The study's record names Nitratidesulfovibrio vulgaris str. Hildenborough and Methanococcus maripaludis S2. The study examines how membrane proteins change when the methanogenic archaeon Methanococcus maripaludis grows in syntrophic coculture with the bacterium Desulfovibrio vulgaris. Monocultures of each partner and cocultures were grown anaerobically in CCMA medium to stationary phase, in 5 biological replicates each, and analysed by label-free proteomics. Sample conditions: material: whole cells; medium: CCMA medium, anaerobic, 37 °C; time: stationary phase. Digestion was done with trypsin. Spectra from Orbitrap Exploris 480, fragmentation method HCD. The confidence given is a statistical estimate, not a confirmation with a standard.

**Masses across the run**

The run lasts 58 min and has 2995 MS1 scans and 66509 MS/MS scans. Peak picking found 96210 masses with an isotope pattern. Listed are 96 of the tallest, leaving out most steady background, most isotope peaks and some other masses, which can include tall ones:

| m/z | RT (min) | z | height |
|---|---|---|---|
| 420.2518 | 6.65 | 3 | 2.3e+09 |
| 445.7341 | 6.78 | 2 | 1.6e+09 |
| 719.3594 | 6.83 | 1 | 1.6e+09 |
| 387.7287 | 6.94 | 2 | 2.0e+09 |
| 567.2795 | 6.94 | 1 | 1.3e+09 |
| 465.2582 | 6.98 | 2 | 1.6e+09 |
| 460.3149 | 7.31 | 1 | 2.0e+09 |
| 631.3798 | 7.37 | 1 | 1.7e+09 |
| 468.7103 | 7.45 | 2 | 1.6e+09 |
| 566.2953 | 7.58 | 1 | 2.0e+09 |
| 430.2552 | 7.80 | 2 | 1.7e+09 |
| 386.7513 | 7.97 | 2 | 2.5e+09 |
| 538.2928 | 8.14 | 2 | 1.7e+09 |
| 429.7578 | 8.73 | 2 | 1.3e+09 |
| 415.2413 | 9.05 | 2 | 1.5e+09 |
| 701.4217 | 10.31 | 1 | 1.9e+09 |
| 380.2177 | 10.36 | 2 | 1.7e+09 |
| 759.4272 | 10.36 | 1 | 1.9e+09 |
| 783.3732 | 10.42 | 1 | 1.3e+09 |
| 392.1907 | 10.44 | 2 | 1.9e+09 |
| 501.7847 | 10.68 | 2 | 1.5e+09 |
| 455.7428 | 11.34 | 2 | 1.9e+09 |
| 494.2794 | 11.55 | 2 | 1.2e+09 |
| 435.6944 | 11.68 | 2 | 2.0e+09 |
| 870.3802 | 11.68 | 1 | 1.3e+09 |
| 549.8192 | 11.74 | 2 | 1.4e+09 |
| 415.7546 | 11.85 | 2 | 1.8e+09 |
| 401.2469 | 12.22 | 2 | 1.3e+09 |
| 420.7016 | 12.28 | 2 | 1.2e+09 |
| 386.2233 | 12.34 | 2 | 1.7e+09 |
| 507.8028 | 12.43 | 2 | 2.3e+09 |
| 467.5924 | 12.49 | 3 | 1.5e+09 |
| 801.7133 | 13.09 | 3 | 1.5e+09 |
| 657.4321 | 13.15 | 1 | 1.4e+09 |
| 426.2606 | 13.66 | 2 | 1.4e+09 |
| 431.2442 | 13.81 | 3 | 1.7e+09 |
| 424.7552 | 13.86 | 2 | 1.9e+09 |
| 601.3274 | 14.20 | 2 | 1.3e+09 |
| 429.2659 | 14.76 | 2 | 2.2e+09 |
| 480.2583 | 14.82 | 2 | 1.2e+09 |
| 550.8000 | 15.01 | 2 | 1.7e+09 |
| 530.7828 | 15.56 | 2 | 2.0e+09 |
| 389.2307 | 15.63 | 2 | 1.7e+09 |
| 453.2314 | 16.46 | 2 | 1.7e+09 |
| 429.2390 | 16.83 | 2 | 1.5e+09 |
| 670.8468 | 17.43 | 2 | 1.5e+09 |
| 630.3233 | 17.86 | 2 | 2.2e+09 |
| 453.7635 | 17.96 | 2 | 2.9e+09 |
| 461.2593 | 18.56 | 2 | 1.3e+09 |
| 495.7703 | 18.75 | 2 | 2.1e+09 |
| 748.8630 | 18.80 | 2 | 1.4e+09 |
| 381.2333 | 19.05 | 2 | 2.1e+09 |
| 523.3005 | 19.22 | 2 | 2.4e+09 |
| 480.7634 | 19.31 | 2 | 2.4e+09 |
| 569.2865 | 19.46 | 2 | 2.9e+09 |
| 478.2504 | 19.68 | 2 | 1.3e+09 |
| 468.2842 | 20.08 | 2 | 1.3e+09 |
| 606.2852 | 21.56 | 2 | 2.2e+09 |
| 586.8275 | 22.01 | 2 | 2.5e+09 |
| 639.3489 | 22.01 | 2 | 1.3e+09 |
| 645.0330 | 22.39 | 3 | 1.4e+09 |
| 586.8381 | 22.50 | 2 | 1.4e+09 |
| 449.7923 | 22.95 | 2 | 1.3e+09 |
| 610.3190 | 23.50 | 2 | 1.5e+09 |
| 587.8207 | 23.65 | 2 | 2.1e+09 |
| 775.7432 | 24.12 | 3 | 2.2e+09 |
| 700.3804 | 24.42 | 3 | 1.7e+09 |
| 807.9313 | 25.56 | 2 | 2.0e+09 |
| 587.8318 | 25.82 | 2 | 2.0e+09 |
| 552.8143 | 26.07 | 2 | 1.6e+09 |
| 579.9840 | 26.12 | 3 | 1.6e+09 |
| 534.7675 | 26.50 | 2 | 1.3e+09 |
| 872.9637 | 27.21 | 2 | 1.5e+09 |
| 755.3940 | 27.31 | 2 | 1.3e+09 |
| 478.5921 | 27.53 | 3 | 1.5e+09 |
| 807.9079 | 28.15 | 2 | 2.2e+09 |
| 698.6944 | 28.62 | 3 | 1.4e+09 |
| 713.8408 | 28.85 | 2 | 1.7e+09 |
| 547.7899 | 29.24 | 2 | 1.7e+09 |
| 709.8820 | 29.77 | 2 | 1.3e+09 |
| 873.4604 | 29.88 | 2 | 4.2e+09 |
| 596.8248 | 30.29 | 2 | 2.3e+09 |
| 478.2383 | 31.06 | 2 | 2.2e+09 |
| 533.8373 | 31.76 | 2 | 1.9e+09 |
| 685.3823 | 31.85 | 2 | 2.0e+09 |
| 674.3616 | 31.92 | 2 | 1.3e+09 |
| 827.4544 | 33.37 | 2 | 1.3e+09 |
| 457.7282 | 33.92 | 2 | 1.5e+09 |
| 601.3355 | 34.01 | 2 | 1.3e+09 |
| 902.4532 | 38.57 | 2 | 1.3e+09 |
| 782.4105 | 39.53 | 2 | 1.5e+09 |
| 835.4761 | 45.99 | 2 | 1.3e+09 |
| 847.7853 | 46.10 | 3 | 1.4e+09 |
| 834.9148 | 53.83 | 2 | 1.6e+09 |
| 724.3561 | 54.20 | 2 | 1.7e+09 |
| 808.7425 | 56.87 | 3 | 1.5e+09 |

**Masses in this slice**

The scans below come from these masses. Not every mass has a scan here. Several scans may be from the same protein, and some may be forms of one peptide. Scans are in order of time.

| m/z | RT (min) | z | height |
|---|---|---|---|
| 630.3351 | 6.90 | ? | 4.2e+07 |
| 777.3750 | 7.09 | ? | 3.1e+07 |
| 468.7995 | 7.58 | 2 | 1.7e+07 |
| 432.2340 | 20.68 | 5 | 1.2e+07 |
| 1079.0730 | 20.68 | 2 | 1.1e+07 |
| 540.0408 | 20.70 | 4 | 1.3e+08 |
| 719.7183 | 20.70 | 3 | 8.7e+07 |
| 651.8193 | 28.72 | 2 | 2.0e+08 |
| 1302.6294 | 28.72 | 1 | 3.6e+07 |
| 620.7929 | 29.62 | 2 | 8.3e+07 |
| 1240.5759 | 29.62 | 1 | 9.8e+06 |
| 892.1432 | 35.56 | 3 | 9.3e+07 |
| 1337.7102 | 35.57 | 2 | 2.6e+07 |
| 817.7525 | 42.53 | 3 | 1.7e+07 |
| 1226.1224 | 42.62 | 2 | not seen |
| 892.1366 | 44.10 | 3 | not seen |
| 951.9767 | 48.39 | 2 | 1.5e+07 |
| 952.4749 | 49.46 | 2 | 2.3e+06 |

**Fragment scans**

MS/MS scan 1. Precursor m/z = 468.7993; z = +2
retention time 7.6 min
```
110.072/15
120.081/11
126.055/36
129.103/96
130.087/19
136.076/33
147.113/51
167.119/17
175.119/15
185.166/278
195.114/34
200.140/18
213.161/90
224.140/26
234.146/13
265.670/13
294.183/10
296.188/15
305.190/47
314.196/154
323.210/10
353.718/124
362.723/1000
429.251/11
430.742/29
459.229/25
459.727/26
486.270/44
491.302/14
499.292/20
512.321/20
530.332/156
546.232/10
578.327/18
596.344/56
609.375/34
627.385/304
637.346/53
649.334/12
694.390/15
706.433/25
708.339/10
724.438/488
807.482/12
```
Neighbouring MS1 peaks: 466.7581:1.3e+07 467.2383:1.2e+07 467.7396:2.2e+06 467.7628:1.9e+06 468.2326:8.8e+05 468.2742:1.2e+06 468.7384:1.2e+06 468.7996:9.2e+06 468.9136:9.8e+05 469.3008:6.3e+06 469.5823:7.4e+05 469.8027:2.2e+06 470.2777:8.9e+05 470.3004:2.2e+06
Best hit: LVPPPKASK (99%)
What each peak is:
y1-H2O	129.103
y1-NH3	130.087
y1	147.113
int(PP-CO)	167.119
a2	185.166
int(PP)	195.114
int(KA)	200.140
b2	213.161
y2	234.146
y5²⁺	265.670
int(VPP)	294.183
y6-H2O²⁺	305.190
y6²⁺	314.196
int(PPK)	323.210
y7-H2O²⁺	353.718
y7²⁺	362.723
int(PPPKA)	491.302
y5-H2O	512.321
y5	530.332
y6-H2O	609.375
y6	627.385
y7-H2O	706.433
y7	724.438

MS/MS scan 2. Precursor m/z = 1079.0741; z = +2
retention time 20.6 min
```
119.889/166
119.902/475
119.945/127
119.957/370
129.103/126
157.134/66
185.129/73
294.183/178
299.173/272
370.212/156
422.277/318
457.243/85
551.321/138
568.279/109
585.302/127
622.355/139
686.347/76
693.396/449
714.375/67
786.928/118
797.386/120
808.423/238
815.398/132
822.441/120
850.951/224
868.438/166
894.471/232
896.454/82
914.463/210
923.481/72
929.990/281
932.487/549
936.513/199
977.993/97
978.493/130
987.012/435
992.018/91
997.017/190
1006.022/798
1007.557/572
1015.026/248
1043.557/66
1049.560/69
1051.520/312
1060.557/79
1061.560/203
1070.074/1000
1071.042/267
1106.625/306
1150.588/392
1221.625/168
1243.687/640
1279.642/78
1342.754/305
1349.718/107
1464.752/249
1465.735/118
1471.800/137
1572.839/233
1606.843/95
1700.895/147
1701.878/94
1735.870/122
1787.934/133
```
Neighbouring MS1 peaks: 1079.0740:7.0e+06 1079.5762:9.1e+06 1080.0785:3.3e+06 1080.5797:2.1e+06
Best hit: ALNASGATEVHVAKDAAEKFK (99%)
What each peak is:
y1-H2O	129.103
a2	157.134
b2	185.129
y2	294.183
b3	299.173
b4	370.212
y3	422.277
b5	457.243
y4	551.321
b7-NH3	568.279
b7	585.302
y5	622.355
b8	686.347
y6	693.396
y14²⁺	786.928
b9-H2O	797.386
y7	808.423
b9	815.398
y15²⁺	822.441
y16²⁺	850.951
b18²⁺	868.438
y17²⁺	894.471
b10-H2O	896.454
b10	914.463
b19-H2O²⁺	923.481
y18²⁺	929.990
b19²⁺	932.487
y8	936.513
y19-NH3²⁺	978.493
y19²⁺	987.012
b20-H2O²⁺	997.017
b20²⁺	1006.022
y9	1007.557
y20²⁺	1043.557
b11	1051.520
p-H2O²⁺	1070.074
y10	1106.625
b12	1150.588
b13	1221.625
y11	1243.687
y12	1342.754
b14	1349.718
b15	1464.752
y13	1471.800
y14	1572.839
y16	1700.895
b18	1735.870
y17	1787.934

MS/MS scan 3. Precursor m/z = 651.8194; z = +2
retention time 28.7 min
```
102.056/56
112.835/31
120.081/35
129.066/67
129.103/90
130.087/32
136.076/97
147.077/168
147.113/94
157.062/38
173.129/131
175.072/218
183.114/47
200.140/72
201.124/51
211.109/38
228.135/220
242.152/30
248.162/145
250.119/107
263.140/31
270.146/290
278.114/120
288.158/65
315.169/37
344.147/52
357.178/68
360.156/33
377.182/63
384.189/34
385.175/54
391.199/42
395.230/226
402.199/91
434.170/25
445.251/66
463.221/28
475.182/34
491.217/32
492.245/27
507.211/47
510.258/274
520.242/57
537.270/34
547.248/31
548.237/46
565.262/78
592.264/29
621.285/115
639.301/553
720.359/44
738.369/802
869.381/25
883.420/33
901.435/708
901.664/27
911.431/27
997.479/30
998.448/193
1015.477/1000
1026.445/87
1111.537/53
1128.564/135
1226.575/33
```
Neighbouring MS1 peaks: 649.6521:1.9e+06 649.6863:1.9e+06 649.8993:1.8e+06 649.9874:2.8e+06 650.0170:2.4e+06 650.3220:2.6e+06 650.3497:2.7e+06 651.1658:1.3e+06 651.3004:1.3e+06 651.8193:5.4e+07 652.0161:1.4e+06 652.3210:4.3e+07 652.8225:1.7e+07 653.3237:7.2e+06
Best hit: SSINYVEDFTK (99%)
What each peak is:
E immonium	102.056
F immonium	120.081
y1-H2O	129.103
y1-NH3	130.087
Y immonium	136.076
a2	147.077
y1	147.113
b2-H2O	157.062
int(SI-CO)	173.129
b2	175.072
int(SI-H2O)	183.114
int(IN-CO)	200.140
int(SI)	201.124
int(IN)	228.135
y2	248.162
int(NY-CO)	250.119
int(YV)	263.140
b3-H2O	270.146
int(NY)	278.114
b3	288.158
int(SIN)	315.169
int(VED)	344.147
int(NYV)	377.182
b4-H2O	384.189
b4-NH3	385.175
int(INY)	391.199
y3	395.230
b4	402.199
int(VEDF)	491.217
y4-H2O	492.245
int(YVED)	507.211
y4	510.258
a5	537.270
b5-H2O	547.248
b5-NH3	548.237
b5	565.262
y5-H2O	621.285
y5	639.301
y6-H2O	720.359
y6	738.369
y7-H2O	883.420
y7	901.435
y8-NH3	998.448
y8	1015.477
y9-NH3	1111.537
y9	1128.564

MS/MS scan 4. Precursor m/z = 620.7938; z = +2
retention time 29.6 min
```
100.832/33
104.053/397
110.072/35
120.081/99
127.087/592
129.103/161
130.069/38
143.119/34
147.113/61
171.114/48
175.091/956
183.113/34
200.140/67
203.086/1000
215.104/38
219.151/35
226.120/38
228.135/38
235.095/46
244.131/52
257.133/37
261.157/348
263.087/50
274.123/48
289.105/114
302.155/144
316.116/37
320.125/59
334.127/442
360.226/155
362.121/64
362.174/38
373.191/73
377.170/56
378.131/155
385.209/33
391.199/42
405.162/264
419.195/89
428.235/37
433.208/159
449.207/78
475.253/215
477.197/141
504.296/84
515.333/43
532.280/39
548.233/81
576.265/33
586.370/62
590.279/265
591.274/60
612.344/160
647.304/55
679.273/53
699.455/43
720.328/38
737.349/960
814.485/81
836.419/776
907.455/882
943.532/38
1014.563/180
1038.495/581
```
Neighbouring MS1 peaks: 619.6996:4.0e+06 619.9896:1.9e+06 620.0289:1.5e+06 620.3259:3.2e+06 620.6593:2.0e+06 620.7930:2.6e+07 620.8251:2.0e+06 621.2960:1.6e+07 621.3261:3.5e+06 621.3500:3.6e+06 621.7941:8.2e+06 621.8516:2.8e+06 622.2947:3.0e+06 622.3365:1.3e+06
Best hit: AMMAVFDDVNK (99%)
What each peak is:
M immonium	104.053
F immonium	120.081
y1-H2O	129.103
int(AV-CO)	143.119
y1	147.113
int(AV)	171.114
a2	175.091
b2	203.086
int(DV)	215.104
int(MM-CO)	235.095
y2-NH3	244.131
y2	261.157
int(MM)	263.087
int(MAV)	302.155
b3-H2O	316.116
b3	334.127
y3	360.226
int(VFD)	362.174
a4	377.170
int(FDD)	378.131
b4	405.162
int(AVFD)	433.208
y4	475.253
int(VFDD)	477.197
y10-H2O²⁺	576.265
y5	590.279
y6-NH3	720.328
y6	737.349
y7	836.419
y8	907.455
y9	1038.495

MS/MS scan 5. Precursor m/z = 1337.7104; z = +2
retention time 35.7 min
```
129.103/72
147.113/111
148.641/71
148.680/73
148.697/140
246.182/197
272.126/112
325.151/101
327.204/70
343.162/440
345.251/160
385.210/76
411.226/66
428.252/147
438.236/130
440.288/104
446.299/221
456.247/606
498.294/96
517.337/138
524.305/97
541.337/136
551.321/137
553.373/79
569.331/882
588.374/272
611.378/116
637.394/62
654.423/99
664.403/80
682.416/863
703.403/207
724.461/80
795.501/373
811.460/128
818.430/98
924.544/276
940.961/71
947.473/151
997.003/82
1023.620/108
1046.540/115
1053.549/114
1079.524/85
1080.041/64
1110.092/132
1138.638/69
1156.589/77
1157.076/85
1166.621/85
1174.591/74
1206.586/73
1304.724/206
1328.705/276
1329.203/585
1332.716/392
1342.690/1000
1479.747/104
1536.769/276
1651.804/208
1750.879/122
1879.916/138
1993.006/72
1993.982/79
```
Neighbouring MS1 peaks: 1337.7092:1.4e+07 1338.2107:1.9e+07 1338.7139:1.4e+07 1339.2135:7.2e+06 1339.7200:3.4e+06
Best hit: EAAAILLIEVDGHPAQVEDDAATVVK (99%)
What each peak is:
y1-H2O	129.103
y1	147.113
y2	246.182
b3	272.126
b4-H2O	325.151
int(AAAI)	327.204
b4	343.162
y3	345.251
a5	428.252
b5-H2O	438.236
y4	446.299
b5	456.247
y5	517.337
a6	541.337
b6-H2O	551.321
b6	569.331
y6	588.374
a7	654.423
b7-H2O	664.403
b7	682.416
y7	703.403
b8	795.501
y8	818.430
b9	924.544
y9	947.473
y19²⁺	997.003
b10	1023.620
y10	1046.540
y20²⁺	1053.549
y21²⁺	1110.092
b11	1138.638
y11-H2O	1156.589
b23-NH3²⁺	1157.076
y22²⁺	1166.621
y11	1174.591
a13	1304.724
p-H2O²⁺	1328.705
p-NH3²⁺	1329.203
b13	1332.716
y13	1342.690
y14	1479.747
y15	1536.769
y16	1651.804
y17	1750.879
y18	1879.916
y19	1993.006

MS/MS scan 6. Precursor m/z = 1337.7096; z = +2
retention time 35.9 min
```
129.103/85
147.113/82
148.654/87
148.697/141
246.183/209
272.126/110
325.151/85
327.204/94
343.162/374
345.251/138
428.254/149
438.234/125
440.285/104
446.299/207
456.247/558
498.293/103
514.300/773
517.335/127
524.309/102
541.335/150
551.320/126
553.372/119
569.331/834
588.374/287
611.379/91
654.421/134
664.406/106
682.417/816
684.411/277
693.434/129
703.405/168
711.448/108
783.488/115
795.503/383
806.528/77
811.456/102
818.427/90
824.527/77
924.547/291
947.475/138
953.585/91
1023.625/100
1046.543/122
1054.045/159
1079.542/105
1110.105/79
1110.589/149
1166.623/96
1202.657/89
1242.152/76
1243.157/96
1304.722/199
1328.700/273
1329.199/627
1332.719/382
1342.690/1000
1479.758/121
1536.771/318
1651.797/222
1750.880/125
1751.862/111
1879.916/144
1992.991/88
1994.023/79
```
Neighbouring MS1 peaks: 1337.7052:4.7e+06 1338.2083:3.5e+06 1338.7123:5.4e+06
Same precursor as scan 5 and at about the same time. Recurring here: scan 5's y13, y14, y15, y16, y17, y18, y19 and y22²⁺.
Best hit: EAAAILLIEVDGHPAQVEDDAATVVK (99%)
What each peak is:
y1-H2O	129.103
y1	147.113
y2	246.183
b3	272.126
b4-H2O	325.151
int(AAAI)	327.204
b4	343.162
y3	345.251
a5	428.254
b5-H2O	438.234
y4	446.299
b5	456.247
y5	517.335
a6	541.335
b6-H2O	551.320
b6	569.331
y6	588.374
a7	654.421
b7-H2O	664.406
b7	682.417
y7	703.405
b8	795.503
y8	818.427
b9	924.547
y9	947.475
b10	1023.625
y10	1046.543
b21²⁺	1079.542
y22²⁺	1166.623
a13	1304.722
p-H2O²⁺	1328.700
p-NH3²⁺	1329.199
b13	1332.719
y13	1342.690
y14	1479.758
y15	1536.771
y16	1651.797
y17	1750.880
y18	1879.916
y19	1992.991

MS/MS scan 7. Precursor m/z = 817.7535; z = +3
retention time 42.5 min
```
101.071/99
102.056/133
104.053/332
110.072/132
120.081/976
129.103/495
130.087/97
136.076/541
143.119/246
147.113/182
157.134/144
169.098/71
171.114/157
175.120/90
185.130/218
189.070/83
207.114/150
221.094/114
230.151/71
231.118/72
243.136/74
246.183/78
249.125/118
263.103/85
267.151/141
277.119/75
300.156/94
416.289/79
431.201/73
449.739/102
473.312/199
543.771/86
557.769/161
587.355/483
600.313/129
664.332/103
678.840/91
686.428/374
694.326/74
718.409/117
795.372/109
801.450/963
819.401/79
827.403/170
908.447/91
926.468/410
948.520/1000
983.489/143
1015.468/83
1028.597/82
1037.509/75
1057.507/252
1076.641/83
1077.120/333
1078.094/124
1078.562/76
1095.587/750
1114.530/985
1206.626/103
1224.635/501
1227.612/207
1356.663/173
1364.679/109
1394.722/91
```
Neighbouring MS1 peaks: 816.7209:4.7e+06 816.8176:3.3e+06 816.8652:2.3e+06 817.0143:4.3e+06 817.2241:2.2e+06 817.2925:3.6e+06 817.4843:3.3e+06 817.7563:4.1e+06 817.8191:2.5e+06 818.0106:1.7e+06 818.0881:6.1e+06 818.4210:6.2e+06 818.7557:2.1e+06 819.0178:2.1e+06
Best hit: YGVTKDYVMGIEFFDVNGGLVK (99%)
What each peak is:
E immonium	102.056
M immonium	104.053
F immonium	120.081
y1-H2O	129.103
y1-NH3	130.087
Y immonium	136.076
int(GI-CO)	143.119
y1	147.113
int(GI)	171.114
int(MG)	189.070
b2	221.094
int(TK)	230.151
int(VM)	231.118
int(IE)	243.136
y2	246.183
int(EF-CO)	249.125
int(FD)	263.103
int(EF)	277.119
int(GIE)	300.156
y4	416.289
int(MGIE)	431.201
y5	473.312
b10²⁺	557.769
y6	587.355
b6	664.332
b12²⁺	678.840
y7	686.428
y8	801.450
b7	827.403
b8-H2O	908.447
b8	926.468
y9	948.520
b9	1057.507
y10-NH3	1078.562
y10	1095.587
b10	1114.530
y11-H2O	1206.626
y11	1224.635
b11	1227.612
b12	1356.663

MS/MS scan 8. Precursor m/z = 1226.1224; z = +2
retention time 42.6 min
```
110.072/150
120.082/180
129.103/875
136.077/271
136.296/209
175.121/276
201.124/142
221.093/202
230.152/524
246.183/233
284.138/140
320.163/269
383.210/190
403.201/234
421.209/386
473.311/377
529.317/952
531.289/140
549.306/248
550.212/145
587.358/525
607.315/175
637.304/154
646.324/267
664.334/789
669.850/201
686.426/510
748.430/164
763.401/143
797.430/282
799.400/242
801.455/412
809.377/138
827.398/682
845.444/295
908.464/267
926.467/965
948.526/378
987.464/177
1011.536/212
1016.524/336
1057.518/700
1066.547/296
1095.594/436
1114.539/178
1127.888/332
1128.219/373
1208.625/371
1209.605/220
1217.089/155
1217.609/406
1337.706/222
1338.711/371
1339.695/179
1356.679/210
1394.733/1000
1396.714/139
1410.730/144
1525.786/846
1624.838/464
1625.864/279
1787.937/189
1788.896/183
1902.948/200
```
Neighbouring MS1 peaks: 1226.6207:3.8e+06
Same neutral mass as scan 7, in a different charge state and at about the same time. Shared peaks include that scan's b12, y2, y5, y6, y7, y8, y9 and y10.
Best hit: YGVTKDYVMGIEFFDVNGGLVK (99%)
What each peak is:
F immonium	120.082
y1-H2O	129.103
Y immonium	136.077
int(VT)	201.124
b2	221.093
int(TK)	230.152
y2	246.183
b3	320.163
b4-H2O	403.201
b4	421.209
y5	473.311
b5-H2O	531.289
b5	549.306
y6	587.358
b6-H2O	646.324
b6	664.334
y7	686.426
y14²⁺	763.401
a7	799.400
y8	801.455
b7-H2O	809.377
b7	827.398
b8-H2O	908.464
b8	926.467
y9	948.526
b9	1057.518
y19²⁺	1066.547
y10	1095.594
b10	1114.539
b11-H2O	1209.605
p-NH3²⁺	1217.609
y12	1337.706
b12	1356.679
y13	1394.733
y14	1525.786
y15	1624.838
y16	1787.937
y17	1902.948

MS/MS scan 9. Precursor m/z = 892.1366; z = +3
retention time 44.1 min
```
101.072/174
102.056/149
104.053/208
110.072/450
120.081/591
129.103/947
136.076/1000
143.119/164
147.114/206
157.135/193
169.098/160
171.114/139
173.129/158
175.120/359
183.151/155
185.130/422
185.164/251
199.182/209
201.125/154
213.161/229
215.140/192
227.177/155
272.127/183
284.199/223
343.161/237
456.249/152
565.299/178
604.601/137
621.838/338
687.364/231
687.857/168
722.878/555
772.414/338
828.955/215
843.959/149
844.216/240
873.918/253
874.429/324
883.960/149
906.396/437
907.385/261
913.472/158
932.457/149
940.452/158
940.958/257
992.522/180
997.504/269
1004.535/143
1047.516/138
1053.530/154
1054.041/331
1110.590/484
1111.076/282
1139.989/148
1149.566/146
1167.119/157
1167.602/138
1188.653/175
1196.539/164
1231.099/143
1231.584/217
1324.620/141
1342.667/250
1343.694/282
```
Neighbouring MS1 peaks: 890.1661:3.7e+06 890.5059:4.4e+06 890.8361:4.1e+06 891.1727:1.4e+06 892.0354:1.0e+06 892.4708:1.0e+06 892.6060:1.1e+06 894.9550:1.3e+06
The same neutral mass as scan 6, at another charge, but 8 min later. The peaks in common include scan 6's b3, b4, b5, y1 and y13.
Best hit: EAAAILLIEVDGHPAQVEDDAATVVK (90%)
What each peak is:
Q immonium	101.072
a1	102.056
H immonium	110.072
y1-H2O	129.103
y1	147.114
y3²⁺	173.129
y4-NH3²⁺	215.140
b3	272.127
b4	343.161
b5	456.249
y18²⁺	940.452
y18²⁺ isotope	940.958
y20²⁺	1053.530
y20²⁺ isotope	1054.041
y13	1342.667

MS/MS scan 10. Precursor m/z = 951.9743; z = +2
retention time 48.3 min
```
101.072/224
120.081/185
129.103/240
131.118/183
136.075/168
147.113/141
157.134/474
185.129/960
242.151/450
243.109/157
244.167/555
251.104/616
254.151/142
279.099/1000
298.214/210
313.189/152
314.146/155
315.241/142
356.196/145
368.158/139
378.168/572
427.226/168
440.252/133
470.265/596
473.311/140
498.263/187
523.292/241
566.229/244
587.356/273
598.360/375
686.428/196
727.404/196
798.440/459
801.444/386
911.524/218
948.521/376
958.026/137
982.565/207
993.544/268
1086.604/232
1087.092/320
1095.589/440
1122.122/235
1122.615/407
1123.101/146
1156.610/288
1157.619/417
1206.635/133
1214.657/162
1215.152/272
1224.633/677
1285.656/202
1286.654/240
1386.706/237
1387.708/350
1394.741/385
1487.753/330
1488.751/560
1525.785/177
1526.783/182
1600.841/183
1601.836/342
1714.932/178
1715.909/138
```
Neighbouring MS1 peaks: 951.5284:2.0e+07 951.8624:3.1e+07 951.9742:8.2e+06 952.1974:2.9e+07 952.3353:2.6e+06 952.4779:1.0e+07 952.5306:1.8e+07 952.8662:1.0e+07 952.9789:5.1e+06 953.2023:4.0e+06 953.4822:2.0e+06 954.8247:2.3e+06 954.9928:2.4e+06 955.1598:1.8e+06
Against scan 8, this peptide measures about 548.30 Da lighter. The peaks in common include that scan's y5, y6, y7, y8, y9, y10, y13 and y14. Shifted by that mass: that scan's b7 to 279.099 (b2 here), b8 to 378.168 (b3 here).
Best hit: DYVMGIEFFDVNGGLVK (99%)
What each peak is:
F immonium	120.081
y1-H2O	129.103
Y immonium	136.075
y1	147.113
a2	251.104
b2	279.099
b3	378.168
y5	473.311
b5	566.229
y6	587.356
y7	686.428
y8	801.444
y9	948.521
y10	1095.589
y11	1224.633
y13	1394.741
y14	1525.785
y14 isotope	1526.783

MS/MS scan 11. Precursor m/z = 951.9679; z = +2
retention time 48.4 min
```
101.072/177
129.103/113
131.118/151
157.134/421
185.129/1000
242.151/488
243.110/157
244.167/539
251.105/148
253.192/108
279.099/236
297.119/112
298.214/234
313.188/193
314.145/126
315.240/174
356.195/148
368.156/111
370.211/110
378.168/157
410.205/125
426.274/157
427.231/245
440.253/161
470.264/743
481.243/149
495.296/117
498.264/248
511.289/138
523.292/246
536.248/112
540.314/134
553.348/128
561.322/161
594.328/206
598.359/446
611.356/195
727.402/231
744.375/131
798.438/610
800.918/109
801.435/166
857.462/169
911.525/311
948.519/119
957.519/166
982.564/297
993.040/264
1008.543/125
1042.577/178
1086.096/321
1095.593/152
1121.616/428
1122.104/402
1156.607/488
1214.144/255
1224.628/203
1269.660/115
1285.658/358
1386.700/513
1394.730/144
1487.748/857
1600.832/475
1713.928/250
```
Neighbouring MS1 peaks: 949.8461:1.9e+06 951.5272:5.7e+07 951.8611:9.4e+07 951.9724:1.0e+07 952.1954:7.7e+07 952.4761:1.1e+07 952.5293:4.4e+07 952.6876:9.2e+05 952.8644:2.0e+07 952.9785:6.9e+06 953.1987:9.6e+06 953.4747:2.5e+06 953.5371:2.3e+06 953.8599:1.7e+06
The same precursor as scan 10 and at about the same time. The peaks in common include scan 10's b2, b3, y9, y10, y11 and y13.
Best hit: DYVMGIEFFDVNGGLVK (90%)
What each peak is:
y1-H2O	129.103
a2	251.105
b2	279.099
b3	378.168
y9	948.519
y10	1095.593
y11	1224.628
y13	1394.730

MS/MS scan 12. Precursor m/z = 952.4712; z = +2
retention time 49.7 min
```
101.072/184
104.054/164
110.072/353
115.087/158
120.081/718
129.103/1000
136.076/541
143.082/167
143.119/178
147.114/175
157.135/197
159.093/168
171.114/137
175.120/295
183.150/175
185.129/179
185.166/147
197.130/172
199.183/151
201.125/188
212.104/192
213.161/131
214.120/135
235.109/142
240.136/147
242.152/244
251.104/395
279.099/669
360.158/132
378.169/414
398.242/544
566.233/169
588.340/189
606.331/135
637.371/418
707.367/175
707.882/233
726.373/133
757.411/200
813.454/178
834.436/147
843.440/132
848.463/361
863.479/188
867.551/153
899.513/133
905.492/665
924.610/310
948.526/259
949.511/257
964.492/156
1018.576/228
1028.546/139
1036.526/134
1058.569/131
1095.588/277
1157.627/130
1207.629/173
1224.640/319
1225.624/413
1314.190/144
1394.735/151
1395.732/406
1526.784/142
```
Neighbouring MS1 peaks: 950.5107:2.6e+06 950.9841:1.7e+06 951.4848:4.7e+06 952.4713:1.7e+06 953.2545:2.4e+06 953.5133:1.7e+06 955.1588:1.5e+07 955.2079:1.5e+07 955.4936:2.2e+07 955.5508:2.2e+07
Against scan 10, this peptide measures about 0.99 Da heavier. Recurring here: that scan's b2, b3, b5 and y1. Moved by the same mass: scan 10's y6 to 588.340, y9 to 949.511, y11 to 1225.624, y13 to 1395.732, y14 to 1526.784.
Best hit: DYVMGIEFFDVN(deam)GGLVK (85%)
What each peak is:
M immonium	104.054
F immonium	120.081
y1-H2O	129.103
Y immonium	136.076
y1	147.114
a2	251.104
b2	279.099
b3-H2O	360.158
b3	378.169
b5	566.233
y6	588.340
y9	949.511
y11	1225.624
y13	1395.732
y14	1526.784

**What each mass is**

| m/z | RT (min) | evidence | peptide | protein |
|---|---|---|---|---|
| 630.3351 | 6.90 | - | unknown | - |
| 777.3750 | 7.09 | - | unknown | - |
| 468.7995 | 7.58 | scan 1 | LVPPPKASK | glcD |
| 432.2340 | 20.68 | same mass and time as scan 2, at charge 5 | ALNASGATEVHVAKDAAEKFK | glcD |
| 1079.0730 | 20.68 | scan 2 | ALNASGATEVHVAKDAAEKFK | glcD |
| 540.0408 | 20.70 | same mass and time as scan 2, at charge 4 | ALNASGATEVHVAKDAAEKFK | glcD |
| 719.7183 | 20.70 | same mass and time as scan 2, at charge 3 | ALNASGATEVHVAKDAAEKFK | glcD |
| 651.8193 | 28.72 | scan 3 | SSINYVEDFTK | glcD |
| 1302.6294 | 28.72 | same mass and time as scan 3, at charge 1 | SSINYVEDFTK | glcD |
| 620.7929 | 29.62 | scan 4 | AMMAVFDDVNK | glcD |
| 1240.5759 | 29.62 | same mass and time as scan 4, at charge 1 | AMMAVFDDVNK | glcD |
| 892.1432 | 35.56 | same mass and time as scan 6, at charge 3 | EAAAILLIEVDGHPAQVEDDAATVVK | glcD |
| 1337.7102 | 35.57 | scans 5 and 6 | EAAAILLIEVDGHPAQVEDDAATVVK | glcD |
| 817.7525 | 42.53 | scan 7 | YGVTKDYVMGIEFFDVNGGLVK | glcD |
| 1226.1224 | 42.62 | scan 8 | YGVTKDYVMGIEFFDVNGGLVK | glcD |
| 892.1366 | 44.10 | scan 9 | EAAAILLIEVDGHPAQVEDDAATVVK | glcD |
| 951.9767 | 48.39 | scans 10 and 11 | DYVMGIEFFDVNGGLVK | glcD |
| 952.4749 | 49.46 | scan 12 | DYVMGIEFFDVN(deam)GGLVK | glcD |

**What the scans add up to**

- Scans 1, 2, 3, 4, 5, 6, 7, 8, 9, 10, 11 and 12: 7 peptides of Glycolate oxidase, subunit GlcD (glcD, Q726S9, Nitratidesulfovibrio vulgaris). These scans cover residues 158-179, 214-233, 257-267 and 273-319 of its 461 residues.